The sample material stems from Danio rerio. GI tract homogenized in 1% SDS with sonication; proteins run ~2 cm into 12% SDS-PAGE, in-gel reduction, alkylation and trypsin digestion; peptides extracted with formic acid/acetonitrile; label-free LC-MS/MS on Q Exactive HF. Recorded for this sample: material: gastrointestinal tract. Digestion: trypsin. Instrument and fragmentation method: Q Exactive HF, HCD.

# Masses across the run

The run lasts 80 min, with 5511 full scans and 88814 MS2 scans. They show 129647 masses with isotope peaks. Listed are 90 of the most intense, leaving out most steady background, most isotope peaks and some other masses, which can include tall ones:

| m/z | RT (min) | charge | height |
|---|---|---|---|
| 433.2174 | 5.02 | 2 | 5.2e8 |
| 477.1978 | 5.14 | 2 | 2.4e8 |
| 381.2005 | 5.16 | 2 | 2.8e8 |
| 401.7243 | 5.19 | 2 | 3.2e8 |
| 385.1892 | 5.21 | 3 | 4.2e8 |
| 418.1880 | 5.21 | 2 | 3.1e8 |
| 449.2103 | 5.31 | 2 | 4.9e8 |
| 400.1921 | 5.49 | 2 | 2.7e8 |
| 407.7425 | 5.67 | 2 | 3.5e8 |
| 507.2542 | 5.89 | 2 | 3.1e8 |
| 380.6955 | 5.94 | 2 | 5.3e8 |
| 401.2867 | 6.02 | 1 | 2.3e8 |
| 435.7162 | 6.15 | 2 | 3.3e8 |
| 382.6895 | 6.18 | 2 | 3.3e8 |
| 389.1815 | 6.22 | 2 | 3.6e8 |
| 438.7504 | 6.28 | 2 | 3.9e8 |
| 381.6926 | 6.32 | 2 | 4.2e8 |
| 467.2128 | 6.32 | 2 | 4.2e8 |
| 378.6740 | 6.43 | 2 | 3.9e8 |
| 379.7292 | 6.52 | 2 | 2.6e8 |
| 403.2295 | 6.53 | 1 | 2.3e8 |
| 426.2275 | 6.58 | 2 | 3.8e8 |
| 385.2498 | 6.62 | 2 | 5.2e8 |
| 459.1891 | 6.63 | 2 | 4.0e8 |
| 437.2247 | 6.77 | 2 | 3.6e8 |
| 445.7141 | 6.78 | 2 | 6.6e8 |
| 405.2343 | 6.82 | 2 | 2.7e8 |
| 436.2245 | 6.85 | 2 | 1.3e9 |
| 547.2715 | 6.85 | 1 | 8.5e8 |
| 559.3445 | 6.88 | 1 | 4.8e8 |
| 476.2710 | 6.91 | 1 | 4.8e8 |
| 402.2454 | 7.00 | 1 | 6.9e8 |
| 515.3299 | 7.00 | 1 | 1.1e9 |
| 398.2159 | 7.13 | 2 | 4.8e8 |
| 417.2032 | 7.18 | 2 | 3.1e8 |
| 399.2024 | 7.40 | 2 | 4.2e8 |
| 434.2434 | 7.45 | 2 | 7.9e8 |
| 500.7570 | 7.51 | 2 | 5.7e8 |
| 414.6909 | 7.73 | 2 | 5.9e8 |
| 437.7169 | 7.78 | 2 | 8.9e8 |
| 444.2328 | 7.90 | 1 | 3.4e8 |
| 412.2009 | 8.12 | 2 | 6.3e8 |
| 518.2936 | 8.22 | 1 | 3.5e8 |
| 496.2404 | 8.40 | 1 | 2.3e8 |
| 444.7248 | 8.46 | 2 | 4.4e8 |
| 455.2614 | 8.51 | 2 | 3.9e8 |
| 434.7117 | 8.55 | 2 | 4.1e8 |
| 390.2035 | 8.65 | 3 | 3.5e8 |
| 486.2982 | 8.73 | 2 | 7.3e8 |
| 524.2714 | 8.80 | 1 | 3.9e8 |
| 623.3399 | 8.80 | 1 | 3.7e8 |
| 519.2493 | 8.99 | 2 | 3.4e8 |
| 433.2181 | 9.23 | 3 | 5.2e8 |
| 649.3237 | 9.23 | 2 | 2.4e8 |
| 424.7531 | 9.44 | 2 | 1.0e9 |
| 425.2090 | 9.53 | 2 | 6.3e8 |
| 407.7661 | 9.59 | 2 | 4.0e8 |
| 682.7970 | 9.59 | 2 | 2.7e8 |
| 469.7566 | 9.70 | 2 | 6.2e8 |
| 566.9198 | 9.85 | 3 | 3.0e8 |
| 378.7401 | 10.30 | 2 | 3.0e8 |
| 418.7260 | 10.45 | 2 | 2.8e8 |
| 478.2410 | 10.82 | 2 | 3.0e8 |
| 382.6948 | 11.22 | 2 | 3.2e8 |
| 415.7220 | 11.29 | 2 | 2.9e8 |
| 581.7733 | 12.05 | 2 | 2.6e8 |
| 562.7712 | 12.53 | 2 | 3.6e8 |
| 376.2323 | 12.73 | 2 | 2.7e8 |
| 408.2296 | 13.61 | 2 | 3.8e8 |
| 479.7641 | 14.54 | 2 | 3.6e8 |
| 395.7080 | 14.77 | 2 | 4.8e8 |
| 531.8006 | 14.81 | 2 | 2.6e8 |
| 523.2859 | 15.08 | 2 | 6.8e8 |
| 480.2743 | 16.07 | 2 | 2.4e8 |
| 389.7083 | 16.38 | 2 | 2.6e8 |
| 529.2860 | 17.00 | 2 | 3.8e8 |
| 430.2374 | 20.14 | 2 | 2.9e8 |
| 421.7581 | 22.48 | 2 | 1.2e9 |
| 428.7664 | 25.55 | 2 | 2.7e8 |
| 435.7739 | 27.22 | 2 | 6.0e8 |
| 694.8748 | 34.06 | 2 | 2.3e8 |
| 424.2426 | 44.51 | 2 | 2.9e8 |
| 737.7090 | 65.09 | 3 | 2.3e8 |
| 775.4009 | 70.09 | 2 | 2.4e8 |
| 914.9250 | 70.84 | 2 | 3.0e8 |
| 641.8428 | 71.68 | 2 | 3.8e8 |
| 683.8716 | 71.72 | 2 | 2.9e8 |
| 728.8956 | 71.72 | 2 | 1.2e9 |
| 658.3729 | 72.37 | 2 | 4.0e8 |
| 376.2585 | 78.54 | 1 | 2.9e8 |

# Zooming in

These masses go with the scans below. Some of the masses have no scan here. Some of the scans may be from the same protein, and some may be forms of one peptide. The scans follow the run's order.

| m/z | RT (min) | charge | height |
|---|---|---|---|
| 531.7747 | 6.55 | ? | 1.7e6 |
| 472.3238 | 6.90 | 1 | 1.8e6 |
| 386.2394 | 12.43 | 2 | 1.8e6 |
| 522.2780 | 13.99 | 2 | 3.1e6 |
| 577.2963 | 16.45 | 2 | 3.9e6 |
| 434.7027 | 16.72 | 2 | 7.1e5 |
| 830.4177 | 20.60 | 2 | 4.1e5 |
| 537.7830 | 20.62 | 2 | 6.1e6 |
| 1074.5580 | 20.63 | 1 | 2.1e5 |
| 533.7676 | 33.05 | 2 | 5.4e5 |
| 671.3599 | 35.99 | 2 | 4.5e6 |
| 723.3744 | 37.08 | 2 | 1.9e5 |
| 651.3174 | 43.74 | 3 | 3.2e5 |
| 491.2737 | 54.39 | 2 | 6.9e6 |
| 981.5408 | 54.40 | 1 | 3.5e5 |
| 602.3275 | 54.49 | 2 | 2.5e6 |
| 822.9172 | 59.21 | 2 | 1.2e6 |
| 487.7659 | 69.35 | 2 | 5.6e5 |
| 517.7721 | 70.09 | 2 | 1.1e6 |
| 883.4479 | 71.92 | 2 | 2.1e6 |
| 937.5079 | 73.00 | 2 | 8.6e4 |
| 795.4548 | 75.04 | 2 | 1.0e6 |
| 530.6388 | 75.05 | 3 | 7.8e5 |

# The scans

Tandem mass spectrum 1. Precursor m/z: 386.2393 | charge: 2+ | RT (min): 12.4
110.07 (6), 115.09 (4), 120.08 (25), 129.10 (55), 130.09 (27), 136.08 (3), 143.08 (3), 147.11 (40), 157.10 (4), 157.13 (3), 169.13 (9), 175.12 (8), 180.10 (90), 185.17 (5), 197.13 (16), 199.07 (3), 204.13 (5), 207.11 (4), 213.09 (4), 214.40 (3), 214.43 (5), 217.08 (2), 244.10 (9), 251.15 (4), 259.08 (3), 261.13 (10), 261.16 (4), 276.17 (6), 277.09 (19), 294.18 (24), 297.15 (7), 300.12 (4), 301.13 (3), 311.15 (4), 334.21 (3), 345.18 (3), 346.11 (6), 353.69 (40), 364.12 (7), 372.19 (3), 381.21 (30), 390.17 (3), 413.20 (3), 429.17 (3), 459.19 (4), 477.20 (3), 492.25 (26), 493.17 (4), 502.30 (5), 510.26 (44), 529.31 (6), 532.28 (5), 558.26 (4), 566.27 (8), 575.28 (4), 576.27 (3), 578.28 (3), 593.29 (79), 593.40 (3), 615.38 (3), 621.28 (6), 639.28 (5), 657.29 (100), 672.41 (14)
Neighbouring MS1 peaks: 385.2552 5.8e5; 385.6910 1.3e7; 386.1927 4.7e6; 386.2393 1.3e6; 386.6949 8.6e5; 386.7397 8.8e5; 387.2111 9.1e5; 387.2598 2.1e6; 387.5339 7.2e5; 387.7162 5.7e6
Suggested sequence: VGLIQNK, likely
From: Beta-ureidopropionase (upb1, Q7T395), if the peptide is right
Matched peaks:
- y1, 147.11
- y2, 261.16
- y4, 502.30
- y5, 615.38
- y6, 672.41
- b2, 157.10
- y1-NH3, 130.09
- y3-NH3, 372.19
- a2, 129.10

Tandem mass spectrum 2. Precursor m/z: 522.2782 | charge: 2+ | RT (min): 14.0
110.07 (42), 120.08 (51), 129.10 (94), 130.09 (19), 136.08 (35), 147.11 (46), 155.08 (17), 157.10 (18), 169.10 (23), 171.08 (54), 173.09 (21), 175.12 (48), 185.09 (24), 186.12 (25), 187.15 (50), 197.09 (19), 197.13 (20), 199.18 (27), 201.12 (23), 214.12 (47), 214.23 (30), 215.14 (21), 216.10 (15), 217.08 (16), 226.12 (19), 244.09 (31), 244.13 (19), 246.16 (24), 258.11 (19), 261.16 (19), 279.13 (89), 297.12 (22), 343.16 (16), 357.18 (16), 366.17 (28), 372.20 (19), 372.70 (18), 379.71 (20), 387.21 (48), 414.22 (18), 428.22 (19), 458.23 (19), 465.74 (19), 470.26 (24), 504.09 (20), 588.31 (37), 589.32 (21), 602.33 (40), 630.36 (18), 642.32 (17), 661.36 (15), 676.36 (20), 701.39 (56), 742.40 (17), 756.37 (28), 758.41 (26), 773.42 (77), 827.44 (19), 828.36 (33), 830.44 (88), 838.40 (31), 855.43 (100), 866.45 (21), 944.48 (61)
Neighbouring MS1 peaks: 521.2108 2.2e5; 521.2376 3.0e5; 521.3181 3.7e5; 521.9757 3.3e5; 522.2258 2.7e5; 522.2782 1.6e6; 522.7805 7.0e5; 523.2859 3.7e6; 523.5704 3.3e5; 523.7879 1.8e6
Suggested sequence: VNEIRDQVA, near certain
From: Sterol 26-hydroxylase, mitochondrial (cyp27a2, A0AC58JTG1)
Matched peaks:
- y5, 588.31
- y6, 701.39
- y7, 830.44
- y8, 944.48
- b2, 214.12
- b3, 343.16
- b7, 855.43
- b7++, 428.22
- b2-NH3, 197.09
- a2, 186.12
- a7, 827.44
- NEI internal, 357.18

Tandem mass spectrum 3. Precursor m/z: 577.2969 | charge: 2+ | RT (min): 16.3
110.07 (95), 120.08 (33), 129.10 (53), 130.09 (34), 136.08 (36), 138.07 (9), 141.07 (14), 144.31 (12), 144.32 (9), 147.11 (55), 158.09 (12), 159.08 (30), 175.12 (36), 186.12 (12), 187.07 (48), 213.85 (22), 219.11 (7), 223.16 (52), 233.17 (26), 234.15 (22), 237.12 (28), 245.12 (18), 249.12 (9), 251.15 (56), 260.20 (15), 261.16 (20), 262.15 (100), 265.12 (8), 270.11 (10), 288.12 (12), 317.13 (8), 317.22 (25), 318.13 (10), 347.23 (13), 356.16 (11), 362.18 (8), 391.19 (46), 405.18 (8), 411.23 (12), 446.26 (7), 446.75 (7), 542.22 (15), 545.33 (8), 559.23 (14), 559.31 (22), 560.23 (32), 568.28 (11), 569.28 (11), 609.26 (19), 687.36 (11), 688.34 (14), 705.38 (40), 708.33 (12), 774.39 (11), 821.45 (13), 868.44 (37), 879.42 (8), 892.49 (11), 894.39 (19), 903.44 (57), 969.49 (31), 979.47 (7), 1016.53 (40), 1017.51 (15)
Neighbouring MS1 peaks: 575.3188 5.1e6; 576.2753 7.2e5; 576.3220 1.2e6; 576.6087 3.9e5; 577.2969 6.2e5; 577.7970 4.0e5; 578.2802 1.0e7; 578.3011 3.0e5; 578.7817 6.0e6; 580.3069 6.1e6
Suggested sequence: HLENDVEGLK, near certain
From: Keratin 18a, tandem duplicate 2 (krt18a.2, F1R5D5) (or a close relative)
Matched peaks:
- y1, 147.11
- y2, 260.20
- y3, 317.22
- y4, 446.26
- y5, 545.33
- y7, 774.39
- y8, 903.44
- y9, 1016.53
- b2, 251.15
- b5, 609.26
- b6, 708.33
- b8, 894.39
- y1-H2O, 129.10
- y1-NH3, 130.09
- b3-H2O, 362.18
- a2, 223.16
- immonium H, 110.07

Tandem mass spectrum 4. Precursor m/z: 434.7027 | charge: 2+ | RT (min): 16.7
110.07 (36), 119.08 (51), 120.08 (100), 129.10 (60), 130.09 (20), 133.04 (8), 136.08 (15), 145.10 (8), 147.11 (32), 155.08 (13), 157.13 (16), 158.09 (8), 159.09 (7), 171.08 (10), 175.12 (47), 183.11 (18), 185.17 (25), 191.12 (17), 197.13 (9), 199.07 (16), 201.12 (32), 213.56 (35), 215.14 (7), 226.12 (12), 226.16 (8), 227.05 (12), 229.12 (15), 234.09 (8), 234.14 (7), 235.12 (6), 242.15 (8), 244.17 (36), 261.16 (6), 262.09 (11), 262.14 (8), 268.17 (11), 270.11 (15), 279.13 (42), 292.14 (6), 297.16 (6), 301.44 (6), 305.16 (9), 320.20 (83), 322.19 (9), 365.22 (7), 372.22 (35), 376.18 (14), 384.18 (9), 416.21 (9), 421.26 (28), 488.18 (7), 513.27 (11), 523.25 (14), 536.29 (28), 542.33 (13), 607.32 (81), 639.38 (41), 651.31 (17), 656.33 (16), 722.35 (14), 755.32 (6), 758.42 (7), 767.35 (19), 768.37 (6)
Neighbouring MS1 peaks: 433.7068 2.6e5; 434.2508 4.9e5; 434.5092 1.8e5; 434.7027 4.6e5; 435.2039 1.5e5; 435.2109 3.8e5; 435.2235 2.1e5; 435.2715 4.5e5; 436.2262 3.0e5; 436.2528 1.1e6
Suggested sequence: TC[Carbamidomethyl]ADVFR, near certain
From: Mitochondrial proton/calcium exchanger protein (letm1, Q1LY46)
Matched peaks:
- y1, 175.12
- y2, 322.19
- y3, 421.26
- y4, 536.29
- y5, 607.32
- y6, 767.35
- y6++, 384.18
- b2, 262.09
- y1-NH3, 158.09
- y2-NH3, 305.16
- a2, 234.09
- immonium F, 120.08
- immonium C(cam), 133.04

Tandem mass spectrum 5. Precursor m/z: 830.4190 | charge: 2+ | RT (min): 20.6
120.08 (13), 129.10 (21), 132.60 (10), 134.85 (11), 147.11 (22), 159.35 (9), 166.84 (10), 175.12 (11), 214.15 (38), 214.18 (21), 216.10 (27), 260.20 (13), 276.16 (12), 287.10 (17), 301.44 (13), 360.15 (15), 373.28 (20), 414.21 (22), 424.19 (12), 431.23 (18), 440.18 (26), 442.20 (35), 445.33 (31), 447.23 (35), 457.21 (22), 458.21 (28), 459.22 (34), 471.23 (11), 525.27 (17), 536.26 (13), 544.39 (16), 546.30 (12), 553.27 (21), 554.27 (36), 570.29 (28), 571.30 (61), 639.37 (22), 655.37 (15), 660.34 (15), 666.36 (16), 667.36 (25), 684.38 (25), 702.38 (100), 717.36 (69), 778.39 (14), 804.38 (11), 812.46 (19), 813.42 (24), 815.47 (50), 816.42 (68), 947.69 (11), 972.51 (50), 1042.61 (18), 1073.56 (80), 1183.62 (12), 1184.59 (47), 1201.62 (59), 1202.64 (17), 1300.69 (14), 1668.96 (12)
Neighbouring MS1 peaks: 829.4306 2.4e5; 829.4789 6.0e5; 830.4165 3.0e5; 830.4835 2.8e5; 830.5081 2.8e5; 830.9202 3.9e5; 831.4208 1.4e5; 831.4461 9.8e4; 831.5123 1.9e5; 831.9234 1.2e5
Suggested sequence: GSTNVQTGVVGNVGNEK, near certain
From: Keratin 18a, tandem duplicate 2 (krt18a.2, F1R5D5) (or a close relative)
Matched peaks:
- y1, 147.11
- y2, 276.16
- y4, 447.23
- y5, 546.30
- y6, 660.34
- y7, 717.36
- y8, 816.42
- y10, 972.51
- y11, 1073.56
- y12, 1201.62
- y13, 1300.69
- b4, 360.15
- b5, 459.22
- y1-H2O, 129.10
- y12-H2O, 1183.62
- y12-NH3, 1184.59
- b5-NH3, 442.20
- a5, 431.23

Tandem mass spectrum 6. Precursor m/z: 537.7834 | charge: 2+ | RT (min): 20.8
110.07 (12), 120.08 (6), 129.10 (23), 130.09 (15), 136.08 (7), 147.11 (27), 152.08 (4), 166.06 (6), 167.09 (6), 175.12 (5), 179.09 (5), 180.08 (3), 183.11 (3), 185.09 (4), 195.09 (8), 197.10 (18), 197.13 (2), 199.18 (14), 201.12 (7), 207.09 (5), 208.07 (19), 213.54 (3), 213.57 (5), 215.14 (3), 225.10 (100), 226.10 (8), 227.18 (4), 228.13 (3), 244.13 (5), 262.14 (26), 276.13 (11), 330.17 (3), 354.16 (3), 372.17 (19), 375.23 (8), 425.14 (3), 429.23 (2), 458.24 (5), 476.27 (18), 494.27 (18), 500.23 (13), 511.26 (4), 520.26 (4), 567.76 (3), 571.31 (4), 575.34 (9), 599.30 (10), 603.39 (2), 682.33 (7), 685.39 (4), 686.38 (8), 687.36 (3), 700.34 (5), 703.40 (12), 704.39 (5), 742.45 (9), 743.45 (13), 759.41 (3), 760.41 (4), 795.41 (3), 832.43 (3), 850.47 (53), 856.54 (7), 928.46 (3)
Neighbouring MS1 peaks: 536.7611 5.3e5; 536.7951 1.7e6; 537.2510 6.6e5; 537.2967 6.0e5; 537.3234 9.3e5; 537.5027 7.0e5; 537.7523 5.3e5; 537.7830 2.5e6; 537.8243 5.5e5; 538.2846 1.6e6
Suggested sequence: SHFQVTLDK, near certain
From: Keratin 18a, tandem duplicate 2 (krt18a.2, F1R5D5) (or a close relative)
Matched peaks:
- y1, 147.11
- y2, 262.14
- y3, 375.23
- y4, 476.27
- y5, 575.34
- y6, 703.40
- y7, 850.47
- y8++, 494.27
- b2, 225.10
- b3, 372.17
- b4, 500.23
- b5, 599.30
- b6, 700.34
- b8, 928.46
- y1-H2O, 129.10
- y1-NH3, 130.09
- y2-H2O, 244.13
- y6-H2O, 685.39
- y6-NH3, 686.38
- b2-H2O, 207.09
- b3-H2O, 354.16
- b6-H2O, 682.33
- b7-H2O, 795.41
- a2, 197.10
- VT-H2O internal, 183.11
- TL-H2O internal, 197.13
- VT internal, 201.12
- TL internal, 215.14
- QV internal, 228.13
- FQ internal, 276.13
- VTLD internal, 429.23
- immonium H, 110.07
- immonium F, 120.08

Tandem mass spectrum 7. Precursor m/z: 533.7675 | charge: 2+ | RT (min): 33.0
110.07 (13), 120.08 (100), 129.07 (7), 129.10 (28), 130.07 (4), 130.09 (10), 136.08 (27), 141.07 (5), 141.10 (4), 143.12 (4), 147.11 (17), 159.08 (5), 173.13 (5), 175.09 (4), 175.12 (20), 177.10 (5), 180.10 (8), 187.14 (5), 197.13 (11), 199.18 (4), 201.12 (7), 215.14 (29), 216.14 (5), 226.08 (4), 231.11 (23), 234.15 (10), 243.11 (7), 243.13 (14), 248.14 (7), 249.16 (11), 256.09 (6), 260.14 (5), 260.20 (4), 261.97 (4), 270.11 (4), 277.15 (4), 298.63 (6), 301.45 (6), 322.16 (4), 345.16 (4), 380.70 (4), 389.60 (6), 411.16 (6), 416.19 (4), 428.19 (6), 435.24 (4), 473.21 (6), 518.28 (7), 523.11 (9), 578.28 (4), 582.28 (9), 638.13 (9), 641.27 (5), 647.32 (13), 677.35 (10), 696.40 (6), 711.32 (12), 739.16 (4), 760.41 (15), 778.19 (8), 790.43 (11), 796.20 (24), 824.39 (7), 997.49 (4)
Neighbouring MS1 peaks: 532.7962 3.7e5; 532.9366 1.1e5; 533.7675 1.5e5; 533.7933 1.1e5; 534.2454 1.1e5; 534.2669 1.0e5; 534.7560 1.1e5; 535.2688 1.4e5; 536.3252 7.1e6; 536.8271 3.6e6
Suggested sequence: EILEM[Oxidation]IM[Oxidation]R, near certain
From: Keratin 18a, tandem duplicate 2 (krt18a.2, F1R5D5) (or a close relative)
Matched peaks:
- y1, 175.12
- y2, 322.16
- y3, 435.24
- y4, 582.28
- y5, 711.32
- b2, 243.13
- y4-CH4SO, 518.28
- y5-CH4SO, 647.32
- y6-CH4SO, 760.41
- a2, 215.14

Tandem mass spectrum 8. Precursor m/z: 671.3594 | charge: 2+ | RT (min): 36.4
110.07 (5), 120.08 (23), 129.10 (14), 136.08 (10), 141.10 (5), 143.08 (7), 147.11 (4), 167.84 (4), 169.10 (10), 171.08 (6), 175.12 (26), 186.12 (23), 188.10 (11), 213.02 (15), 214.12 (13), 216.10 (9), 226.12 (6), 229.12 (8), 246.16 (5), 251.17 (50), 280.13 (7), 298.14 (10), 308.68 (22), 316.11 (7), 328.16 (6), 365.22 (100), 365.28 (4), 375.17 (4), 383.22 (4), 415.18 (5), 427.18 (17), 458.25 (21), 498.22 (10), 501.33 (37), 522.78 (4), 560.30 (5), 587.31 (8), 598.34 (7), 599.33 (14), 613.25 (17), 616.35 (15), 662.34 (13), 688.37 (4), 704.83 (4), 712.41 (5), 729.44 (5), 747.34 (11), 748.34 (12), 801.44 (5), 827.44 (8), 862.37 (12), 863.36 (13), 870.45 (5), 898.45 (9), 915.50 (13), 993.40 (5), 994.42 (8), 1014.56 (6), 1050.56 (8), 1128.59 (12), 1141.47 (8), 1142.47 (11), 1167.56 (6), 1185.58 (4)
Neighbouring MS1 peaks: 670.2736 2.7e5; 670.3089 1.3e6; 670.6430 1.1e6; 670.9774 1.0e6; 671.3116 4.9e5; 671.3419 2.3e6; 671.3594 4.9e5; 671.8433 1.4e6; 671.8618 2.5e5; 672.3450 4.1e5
Suggested sequence: NVNVNLQIDNAK, near certain
From: Keratin 18a, tandem duplicate 2 (krt18a.2, F1R5D5) (or a close relative)
Matched peaks:
- y1, 147.11
- y5, 560.30
- y6, 688.37
- y7, 801.44
- y8, 915.50
- y8++, 458.25
- y9, 1014.56
- y10, 1128.59
- b2, 214.12
- b3, 328.16
- y1-H2O, 129.10
- y8-NH3, 898.45
- a2, 186.12
Probably mixed in: NTGSNKPAVFMDC[Carbamidomethyl]GFHAR, 3+, precursor 670.31. Ions: y1 175.12, b2 216.10, y2 246.16, y3 383.22, y5 587.31, y6 747.34, y7 862.37, y8 993.40

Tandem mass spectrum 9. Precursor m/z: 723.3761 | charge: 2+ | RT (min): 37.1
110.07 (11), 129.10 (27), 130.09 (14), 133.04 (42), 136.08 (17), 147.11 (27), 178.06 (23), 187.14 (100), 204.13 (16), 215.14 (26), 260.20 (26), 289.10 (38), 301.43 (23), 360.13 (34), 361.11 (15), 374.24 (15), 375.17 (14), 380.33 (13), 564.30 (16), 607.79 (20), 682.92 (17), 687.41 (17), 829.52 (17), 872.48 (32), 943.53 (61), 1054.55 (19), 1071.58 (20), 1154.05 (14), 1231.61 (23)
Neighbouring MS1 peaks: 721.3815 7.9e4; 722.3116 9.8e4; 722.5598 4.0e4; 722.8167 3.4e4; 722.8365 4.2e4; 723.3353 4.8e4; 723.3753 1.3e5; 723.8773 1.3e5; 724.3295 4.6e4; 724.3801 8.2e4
Suggested sequence: TIC[Carbamidomethyl]QANAVNDVIK, near certain
From: Cytochrome b-c1 complex subunit 2, mitochondrial (uqcrc2b, Q6IQ59)
Matched peaks:
- y1, 147.11
- y2, 260.20
- y6, 687.41
- y8, 872.48
- y9, 943.53
- y10, 1071.58
- y11, 1231.61
- b2, 215.14
- b3, 375.17
- y1-H2O, 129.10
- y1-NH3, 130.09
- y10-NH3, 1054.55
- y11-NH3++, 607.79
- a2, 187.14
- C[Carbamidomethyl]Q internal, 289.10
- immonium C(cam), 133.04

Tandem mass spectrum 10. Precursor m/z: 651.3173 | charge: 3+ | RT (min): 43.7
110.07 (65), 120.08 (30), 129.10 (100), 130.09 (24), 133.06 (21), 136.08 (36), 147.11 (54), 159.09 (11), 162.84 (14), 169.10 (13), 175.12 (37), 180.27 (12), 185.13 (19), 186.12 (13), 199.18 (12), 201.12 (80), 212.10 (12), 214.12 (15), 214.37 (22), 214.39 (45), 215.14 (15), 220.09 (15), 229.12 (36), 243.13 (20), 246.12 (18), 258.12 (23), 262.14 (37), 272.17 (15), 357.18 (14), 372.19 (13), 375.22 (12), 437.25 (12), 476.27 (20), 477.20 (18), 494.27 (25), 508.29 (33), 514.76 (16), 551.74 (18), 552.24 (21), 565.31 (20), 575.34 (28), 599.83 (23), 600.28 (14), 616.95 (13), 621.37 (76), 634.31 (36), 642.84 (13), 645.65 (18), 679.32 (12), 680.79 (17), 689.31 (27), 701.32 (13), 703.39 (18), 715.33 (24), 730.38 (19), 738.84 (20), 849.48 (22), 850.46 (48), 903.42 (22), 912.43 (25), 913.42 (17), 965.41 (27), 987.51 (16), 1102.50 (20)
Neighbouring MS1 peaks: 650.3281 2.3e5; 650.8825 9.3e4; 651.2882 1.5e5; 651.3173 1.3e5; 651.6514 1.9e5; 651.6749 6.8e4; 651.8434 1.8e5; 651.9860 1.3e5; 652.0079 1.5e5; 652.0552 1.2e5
Relative to scan 6, this peptide measures about 877.38 Da heavier. Recurring here: that scan's y1, y2, y3, y4, y5, y6, y7 and y8++. Moved by the same mass: scan 6's b2 to 1102.50 (b10 here).
Suggested sequence: KGPDTTDYSHFQVTLDK, near certain
From: Keratin 18a, tandem duplicate 2 (krt18a.2, F1R5D5) (or a close relative)
Matched peaks:
- y1, 147.11
- y2, 262.14
- y3, 375.22
- y4, 476.27
- y5, 575.34
- y6, 703.39
- y7, 850.46
- y8, 987.51
- y8++, 494.27
- y16++, 912.43
- b2, 186.12
- b7, 715.33
- b9, 965.41
- b10, 1102.50
- b10++, 551.74
- b12++, 689.31
- b13++, 738.84
- b16++, 903.42
- y1-H2O, 129.10
- y1-NH3, 130.09
- b2-NH3, 169.10
- b12-NH3++, 680.79
- prec-NH3+++, 645.65
- VT internal, 201.12
- TL internal, 215.14
- LD internal, 229.12
- immonium H, 110.07
- immonium F, 120.08
- immonium Y, 136.08
- b10++ isotope, 552.24

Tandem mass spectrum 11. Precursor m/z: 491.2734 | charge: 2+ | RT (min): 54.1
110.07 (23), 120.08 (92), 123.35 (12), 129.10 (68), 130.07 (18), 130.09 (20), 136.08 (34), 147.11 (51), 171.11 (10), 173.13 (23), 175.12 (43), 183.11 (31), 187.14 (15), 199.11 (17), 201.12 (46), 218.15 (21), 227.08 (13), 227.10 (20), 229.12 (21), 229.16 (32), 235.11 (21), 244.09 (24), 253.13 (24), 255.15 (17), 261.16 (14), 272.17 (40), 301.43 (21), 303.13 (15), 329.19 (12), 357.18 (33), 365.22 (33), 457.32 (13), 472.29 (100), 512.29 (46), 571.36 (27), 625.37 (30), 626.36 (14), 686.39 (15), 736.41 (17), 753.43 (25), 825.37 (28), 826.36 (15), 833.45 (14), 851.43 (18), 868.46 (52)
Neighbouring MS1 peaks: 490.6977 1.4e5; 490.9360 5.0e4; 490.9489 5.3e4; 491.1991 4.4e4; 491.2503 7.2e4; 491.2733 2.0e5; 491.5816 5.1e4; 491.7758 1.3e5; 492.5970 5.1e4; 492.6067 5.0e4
Suggested sequence: LDQIFFAK, near certain
From: Ubiquitin carboxyl-terminal hydrolase (uchl5, Q6NWL6)
Matched peaks:
- y1, 147.11
- y2, 218.15
- y3, 365.22
- y4, 512.29
- y5, 625.37
- y6, 753.43
- y7, 868.46
- b2, 229.12
- b3, 357.18
- y1-H2O, 129.10
- y1-NH3, 130.09
- y6-NH3, 736.41
- y7-NH3, 851.43
- a2, 201.12
- immonium F, 120.08

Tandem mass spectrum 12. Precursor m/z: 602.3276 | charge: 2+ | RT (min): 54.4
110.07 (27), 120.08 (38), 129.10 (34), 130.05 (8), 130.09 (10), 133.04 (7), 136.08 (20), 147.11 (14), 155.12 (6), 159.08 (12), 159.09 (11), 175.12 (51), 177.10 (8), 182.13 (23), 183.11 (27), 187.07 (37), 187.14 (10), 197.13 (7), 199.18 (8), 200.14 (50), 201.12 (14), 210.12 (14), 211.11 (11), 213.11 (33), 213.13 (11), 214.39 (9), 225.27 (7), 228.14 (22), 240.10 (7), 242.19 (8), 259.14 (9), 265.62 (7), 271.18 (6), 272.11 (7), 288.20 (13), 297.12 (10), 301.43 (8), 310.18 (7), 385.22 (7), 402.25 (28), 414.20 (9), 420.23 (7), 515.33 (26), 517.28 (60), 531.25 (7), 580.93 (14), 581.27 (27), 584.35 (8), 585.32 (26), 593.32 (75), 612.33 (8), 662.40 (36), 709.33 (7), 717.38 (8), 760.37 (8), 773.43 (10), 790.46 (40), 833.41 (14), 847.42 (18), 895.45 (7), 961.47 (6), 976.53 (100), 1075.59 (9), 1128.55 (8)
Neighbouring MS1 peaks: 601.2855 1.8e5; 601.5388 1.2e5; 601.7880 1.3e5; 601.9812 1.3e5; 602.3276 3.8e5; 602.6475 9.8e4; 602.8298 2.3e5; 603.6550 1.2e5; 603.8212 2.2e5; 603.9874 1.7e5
Suggested sequence: QVGEQFLNIR, near certain
From: Cytochrome b-c1 complex subunit 2, mitochondrial (uqcrc2b, Q6IQ59)
Matched peaks:
- y1, 175.12
- y2, 288.20
- y3, 402.25
- y4, 515.33
- y5, 662.40
- y6, 790.46
- y8, 976.53
- y9, 1075.59
- b2, 228.14
- b4, 414.20
- y2-NH3, 271.18
- y3-NH3, 385.22
- y6-NH3, 773.43
- b2-H2O, 210.12
- b2-NH3, 211.11
- a2, 200.14
- prec-H2O++, 593.32
- GE-CO internal, 159.08
- GE internal, 187.07
- immonium F, 120.08

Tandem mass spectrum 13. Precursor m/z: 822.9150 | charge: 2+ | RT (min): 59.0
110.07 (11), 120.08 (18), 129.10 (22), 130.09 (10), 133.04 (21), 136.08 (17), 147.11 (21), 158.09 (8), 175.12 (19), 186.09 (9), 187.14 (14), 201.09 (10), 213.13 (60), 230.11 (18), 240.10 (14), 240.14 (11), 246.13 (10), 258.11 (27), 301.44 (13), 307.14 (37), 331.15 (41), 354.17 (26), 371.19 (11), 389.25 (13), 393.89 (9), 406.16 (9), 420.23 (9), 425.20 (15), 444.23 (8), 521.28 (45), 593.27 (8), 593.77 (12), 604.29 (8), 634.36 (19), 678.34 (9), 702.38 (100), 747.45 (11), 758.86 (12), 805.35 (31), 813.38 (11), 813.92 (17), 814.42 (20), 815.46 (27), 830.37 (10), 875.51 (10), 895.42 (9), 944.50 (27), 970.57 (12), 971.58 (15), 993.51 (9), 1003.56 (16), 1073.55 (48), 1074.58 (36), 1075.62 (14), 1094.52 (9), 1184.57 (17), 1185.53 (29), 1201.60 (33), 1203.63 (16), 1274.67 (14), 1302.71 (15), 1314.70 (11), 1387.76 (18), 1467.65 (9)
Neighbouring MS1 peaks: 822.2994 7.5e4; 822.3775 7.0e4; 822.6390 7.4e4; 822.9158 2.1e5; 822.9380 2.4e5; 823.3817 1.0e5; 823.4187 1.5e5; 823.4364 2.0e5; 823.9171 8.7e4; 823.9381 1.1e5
Suggested sequence: LGC[Carbamidomethyl]LQEEIPTDTLR, near certain
From: Sterol 26-hydroxylase, mitochondrial (cyp27a2, A0AC58JTG1)
Matched peaks:
- y1, 175.12
- y3, 389.25
- y6, 702.38
- y7, 815.46
- y9, 1073.55
- y10, 1201.60
- y11, 1314.70
- b3, 331.15
- b4, 444.23
- b7, 830.37
- y1-NH3, 158.09
- y10-NH3, 1184.57
- prec-H2O++, 813.92
- immonium C(cam), 133.04
- prec-H2O++ isotope, 814.42
Probably mixed in: QEIAEAQQLITIC[Carbamidomethyl]K, 2+, precursor 822.94. Ions: y1 147.11, b2 258.11, y2 307.14, b3 371.19, y4 521.28, y6 747.45, y7 875.51, y8 1003.56

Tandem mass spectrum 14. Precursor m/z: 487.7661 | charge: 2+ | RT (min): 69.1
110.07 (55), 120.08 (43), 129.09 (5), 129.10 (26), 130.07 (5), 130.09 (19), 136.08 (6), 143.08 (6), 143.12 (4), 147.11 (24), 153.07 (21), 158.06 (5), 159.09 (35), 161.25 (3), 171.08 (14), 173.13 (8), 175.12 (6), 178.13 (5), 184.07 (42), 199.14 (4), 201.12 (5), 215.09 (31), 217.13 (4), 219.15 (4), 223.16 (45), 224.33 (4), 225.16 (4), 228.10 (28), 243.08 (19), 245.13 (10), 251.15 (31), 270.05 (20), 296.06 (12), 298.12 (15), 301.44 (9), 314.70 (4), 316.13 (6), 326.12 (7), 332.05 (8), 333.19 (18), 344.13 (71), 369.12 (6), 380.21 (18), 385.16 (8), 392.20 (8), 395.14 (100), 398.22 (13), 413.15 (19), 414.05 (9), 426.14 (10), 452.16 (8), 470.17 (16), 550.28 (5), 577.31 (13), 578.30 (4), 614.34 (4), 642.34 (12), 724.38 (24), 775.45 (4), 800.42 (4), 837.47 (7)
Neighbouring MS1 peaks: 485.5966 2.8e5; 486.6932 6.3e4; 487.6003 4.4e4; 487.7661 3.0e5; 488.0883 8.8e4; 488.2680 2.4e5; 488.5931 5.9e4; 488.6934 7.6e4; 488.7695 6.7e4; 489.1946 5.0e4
Suggested sequence: HIFPFWK, near certain
From: Sterol 26-hydroxylase, mitochondrial (cyp27a2, A0AC58JTG1)
Matched peaks:
- y1, 147.11
- y2, 333.19
- y4, 577.31
- y5, 724.38
- y6, 837.47
- b2, 251.15
- b3, 398.22
- b5, 642.34
- y1-H2O, 129.10
- y1-NH3, 130.09
- b3-H2O, 380.21
- a2, 223.16
- FPF internal, 392.20
- immonium H, 110.07
- immonium F, 120.08
- immonium W, 159.09

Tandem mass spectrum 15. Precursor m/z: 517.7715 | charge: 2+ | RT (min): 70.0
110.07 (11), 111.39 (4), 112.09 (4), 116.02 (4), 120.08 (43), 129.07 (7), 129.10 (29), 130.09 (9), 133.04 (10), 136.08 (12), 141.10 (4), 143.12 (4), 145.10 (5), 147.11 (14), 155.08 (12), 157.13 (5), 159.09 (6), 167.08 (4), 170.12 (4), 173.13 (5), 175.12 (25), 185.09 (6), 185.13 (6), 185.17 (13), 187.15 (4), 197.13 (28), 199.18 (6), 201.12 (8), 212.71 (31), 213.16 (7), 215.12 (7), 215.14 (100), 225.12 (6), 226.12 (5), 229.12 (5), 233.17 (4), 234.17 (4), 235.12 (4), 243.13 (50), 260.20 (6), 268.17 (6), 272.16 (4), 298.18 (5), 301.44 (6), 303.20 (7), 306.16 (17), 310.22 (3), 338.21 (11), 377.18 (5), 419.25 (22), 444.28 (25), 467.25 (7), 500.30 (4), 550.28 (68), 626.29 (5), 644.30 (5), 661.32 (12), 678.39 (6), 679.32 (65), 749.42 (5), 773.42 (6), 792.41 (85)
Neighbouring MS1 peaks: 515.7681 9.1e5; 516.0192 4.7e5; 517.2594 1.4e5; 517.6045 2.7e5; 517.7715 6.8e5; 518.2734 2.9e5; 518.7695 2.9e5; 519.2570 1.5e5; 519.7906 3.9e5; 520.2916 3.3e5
Compared with scan 7, the neutral mass is about 31.99 Da lighter. The peaks in common include scan 7's b2 and y1. Moved by the same mass: scan 7's y4 to 550.28, y5 to 679.32.
Suggested sequence: EILEMIMR, near certain
From: Keratin 18a, tandem duplicate 2 (krt18a.2, F1R5D5) (or a close relative)
Matched peaks:
- y1, 175.12
- y2, 306.16
- y3, 419.25
- y4, 550.28
- y5, 679.32
- y6, 792.41
- b2, 243.13
- y5-H2O, 661.32
- b2-H2O, 225.12
- b3-H2O, 338.21
- b4-H2O, 467.25
- a2, 215.14
- immonium R-NH3, 112.09

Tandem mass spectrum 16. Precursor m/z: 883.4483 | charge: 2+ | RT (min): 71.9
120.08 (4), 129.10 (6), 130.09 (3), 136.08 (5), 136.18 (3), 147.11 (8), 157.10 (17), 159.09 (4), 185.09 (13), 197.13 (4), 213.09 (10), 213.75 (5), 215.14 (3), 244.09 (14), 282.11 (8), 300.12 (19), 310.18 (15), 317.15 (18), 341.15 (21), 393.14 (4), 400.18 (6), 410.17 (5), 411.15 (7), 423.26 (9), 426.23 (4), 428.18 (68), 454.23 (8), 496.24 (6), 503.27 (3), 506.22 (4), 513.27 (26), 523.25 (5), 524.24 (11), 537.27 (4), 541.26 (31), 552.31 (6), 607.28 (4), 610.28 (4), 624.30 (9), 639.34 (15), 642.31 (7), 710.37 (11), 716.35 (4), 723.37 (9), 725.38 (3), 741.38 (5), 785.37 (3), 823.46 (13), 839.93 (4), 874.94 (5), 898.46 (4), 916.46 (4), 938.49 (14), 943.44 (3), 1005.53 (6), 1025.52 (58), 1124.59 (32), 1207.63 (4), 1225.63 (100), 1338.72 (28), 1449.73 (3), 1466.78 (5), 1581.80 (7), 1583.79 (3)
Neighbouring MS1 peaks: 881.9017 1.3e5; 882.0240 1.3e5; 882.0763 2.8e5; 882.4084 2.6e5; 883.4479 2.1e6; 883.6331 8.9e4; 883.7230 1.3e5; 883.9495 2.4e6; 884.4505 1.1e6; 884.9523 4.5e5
Suggested sequence: SPDQITVSDLASELYK, near certain
From: Sterol 26-hydroxylase, mitochondrial (cyp27a2, A0AC58JTG1)
Matched peaks:
- y1, 147.11
- y2, 310.18
- y3, 423.26
- y4, 552.31
- y5, 639.34
- y6, 710.37
- y7, 823.46
- y8, 938.49
- y9, 1025.52
- y9++, 513.27
- y10, 1124.59
- y11, 1225.63
- y12, 1338.72
- y13, 1466.78
- y14, 1581.80
- y15++, 839.93
- b2, 185.09
- b3, 300.12
- b4, 428.18
- b5, 541.26
- b6, 642.31
- b7, 741.38
- b9, 943.44
- y1-H2O, 129.10
- y1-NH3, 130.09
- y11-H2O, 1207.63
- y13-NH3++, 725.38
- b3-H2O, 282.11
- b4-H2O, 410.17
- b4-NH3, 411.15
- b5-H2O, 523.25
- b5-NH3, 524.24
- b6-H2O, 624.30
- b7-H2O, 723.37
- a2, 157.10
- a4, 400.18
- prec-NH3++, 874.94
- IT-H2O internal, 197.13
- PD internal, 213.09
- IT internal, 215.14
- DQ internal, 244.09
- PDQ internal, 341.15
- PDQI internal, 454.23
- immonium Y, 136.08

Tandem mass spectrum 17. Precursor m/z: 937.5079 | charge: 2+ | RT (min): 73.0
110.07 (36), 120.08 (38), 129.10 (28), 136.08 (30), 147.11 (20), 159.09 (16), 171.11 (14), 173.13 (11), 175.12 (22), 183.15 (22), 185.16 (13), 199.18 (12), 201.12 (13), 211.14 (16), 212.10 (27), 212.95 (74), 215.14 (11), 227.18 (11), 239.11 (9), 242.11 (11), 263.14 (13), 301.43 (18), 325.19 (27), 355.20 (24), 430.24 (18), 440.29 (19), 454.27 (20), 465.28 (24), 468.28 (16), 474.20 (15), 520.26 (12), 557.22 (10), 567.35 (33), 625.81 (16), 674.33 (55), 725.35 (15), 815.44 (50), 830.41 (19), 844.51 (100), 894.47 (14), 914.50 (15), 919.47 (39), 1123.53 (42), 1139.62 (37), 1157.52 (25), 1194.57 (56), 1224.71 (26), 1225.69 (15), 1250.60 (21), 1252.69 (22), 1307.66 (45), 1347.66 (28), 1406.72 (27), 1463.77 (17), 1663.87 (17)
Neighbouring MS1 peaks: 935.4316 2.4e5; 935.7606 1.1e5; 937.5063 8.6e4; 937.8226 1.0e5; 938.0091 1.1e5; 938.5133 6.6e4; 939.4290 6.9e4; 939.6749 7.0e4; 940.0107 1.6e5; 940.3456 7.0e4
Suggested sequence: LPSGLVIASLENYSPASR, very likely
From: Cytochrome b-c1 complex subunit 2, mitochondrial (uqcrc2b, Q6IQ59)
Matched peaks:
- y1, 175.12
- y4, 430.24
- y10, 1123.53
- y11, 1194.57
- y12, 1307.66
- y13, 1406.72
- y16, 1663.87
- b2, 211.14
- b4, 355.20
- b5, 468.28
- b6, 567.35
- a2, 183.15
- a5, 440.29
- PSG internal, 242.11
- PSGLV internal, 454.27
- immonium Y, 136.08

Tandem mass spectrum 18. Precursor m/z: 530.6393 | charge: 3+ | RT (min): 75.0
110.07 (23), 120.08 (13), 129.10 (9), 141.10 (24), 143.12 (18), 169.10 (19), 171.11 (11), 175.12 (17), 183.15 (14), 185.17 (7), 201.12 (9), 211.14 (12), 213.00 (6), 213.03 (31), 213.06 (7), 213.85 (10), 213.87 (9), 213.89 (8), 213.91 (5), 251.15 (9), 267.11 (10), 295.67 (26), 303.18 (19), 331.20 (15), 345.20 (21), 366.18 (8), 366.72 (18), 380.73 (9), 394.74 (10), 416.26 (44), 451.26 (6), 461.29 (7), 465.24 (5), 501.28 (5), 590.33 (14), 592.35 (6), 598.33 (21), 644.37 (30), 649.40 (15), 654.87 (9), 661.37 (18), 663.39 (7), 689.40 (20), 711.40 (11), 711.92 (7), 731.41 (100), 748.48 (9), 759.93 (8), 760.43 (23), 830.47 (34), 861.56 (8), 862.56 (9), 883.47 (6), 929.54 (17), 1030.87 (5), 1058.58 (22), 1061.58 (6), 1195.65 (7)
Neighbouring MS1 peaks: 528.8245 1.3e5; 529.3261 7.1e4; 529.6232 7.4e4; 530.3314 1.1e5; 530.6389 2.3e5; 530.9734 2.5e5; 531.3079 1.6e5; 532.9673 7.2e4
Suggested sequence: APIIHEVVSDLLQR, near certain
From: Sterol 26-hydroxylase, mitochondrial (cyp27a2, A0AC58JTG1)
Matched peaks:
- y1, 175.12
- y2, 303.18
- y3, 416.26
- y5, 644.37
- y6, 731.41
- y7, 830.47
- y8, 929.54
- y9, 1058.58
- y10, 1195.65
- y10++, 598.33
- y11++, 654.87
- y12++, 711.40
- y13++, 759.93
- b2, 169.10
- b6, 661.37
- b7, 760.43
- a2, 141.10
- PI-CO internal, 183.15
- PI internal, 211.14
- IH internal, 251.15
- HE internal, 267.11
- HEV internal, 366.18
- PIIH internal, 461.29
- PIIHE internal, 590.33
- PIIHEV internal, 689.40
- immonium H, 110.07

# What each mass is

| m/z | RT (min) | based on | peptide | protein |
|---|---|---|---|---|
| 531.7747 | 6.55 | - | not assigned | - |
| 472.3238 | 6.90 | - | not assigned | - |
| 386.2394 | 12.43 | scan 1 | VGLIQNK (uncertain) | upb1, if the peptide is right |
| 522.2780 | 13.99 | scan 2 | VNEIRDQVA | cyp27a2 |
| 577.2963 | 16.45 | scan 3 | HLENDVEGLK | krt18a.2 (or a close relative) |
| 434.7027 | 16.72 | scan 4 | TC[Carbamidomethyl]ADVFR | letm1 |
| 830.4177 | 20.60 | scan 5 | GSTNVQTGVVGNVGNEK | krt18a.2 (or a close relative) |
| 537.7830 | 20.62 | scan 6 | SHFQVTLDK | krt18a.2 (or a close relative) |
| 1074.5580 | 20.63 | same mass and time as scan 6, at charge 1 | SHFQVTLDK | krt18a.2 (or a close relative) |
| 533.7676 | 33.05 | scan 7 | EILEM[Oxidation]IM[Oxidation]R | krt18a.2 (or a close relative) |
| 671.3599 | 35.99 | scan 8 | NVNVNLQIDNAK | krt18a.2 (or a close relative) |
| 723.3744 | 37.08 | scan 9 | TIC[Carbamidomethyl]QANAVNDVIK | uqcrc2b |
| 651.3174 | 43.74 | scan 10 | KGPDTTDYSHFQVTLDK | krt18a.2 (or a close relative) |
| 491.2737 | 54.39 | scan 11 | LDQIFFAK | uchl5 |
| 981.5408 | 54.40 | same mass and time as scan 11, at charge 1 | LDQIFFAK | uchl5 |
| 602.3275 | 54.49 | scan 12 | QVGEQFLNIR | uqcrc2b |
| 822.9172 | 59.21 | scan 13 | LGC[Carbamidomethyl]LQEEIPTDTLR | cyp27a2 |
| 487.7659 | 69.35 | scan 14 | HIFPFWK | cyp27a2 |
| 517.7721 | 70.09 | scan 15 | EILEMIMR | krt18a.2 (or a close relative) |
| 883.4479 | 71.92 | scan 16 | SPDQITVSDLASELYK | cyp27a2 |
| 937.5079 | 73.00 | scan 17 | LPSGLVIASLENYSPASR | uqcrc2b |
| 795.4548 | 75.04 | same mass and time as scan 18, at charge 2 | APIIHEVVSDLLQR | cyp27a2 |
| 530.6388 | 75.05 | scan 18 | APIIHEVVSDLLQR | cyp27a2 |

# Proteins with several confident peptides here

- Scans 2, 13, 14, 16 and 18: 5 peptides of Sterol 26-hydroxylase, mitochondrial (cyp27a2, A0AC58JTG1). These scans cover residues 222-235, 243-258, 273-286, 310-316 and 337-345 of its 573 residues.
- Scans 3, 5, 6, 7, 8, 10 and 15: 6 peptides of Keratin 18a, tandem duplicate 2 (krt18a.2, F1R5D5). These scans cover residues 78-94, 132-148, 152-171 and 211-220 of its 423 residues.
- Scans 9, 12 and 17: 3 peptides of Cytochrome b-c1 complex subunit 2, mitochondrial (uqcrc2b, Q6IQ59). These scans cover residues 44-61, 233-242 and 341-353 of its 454 residues.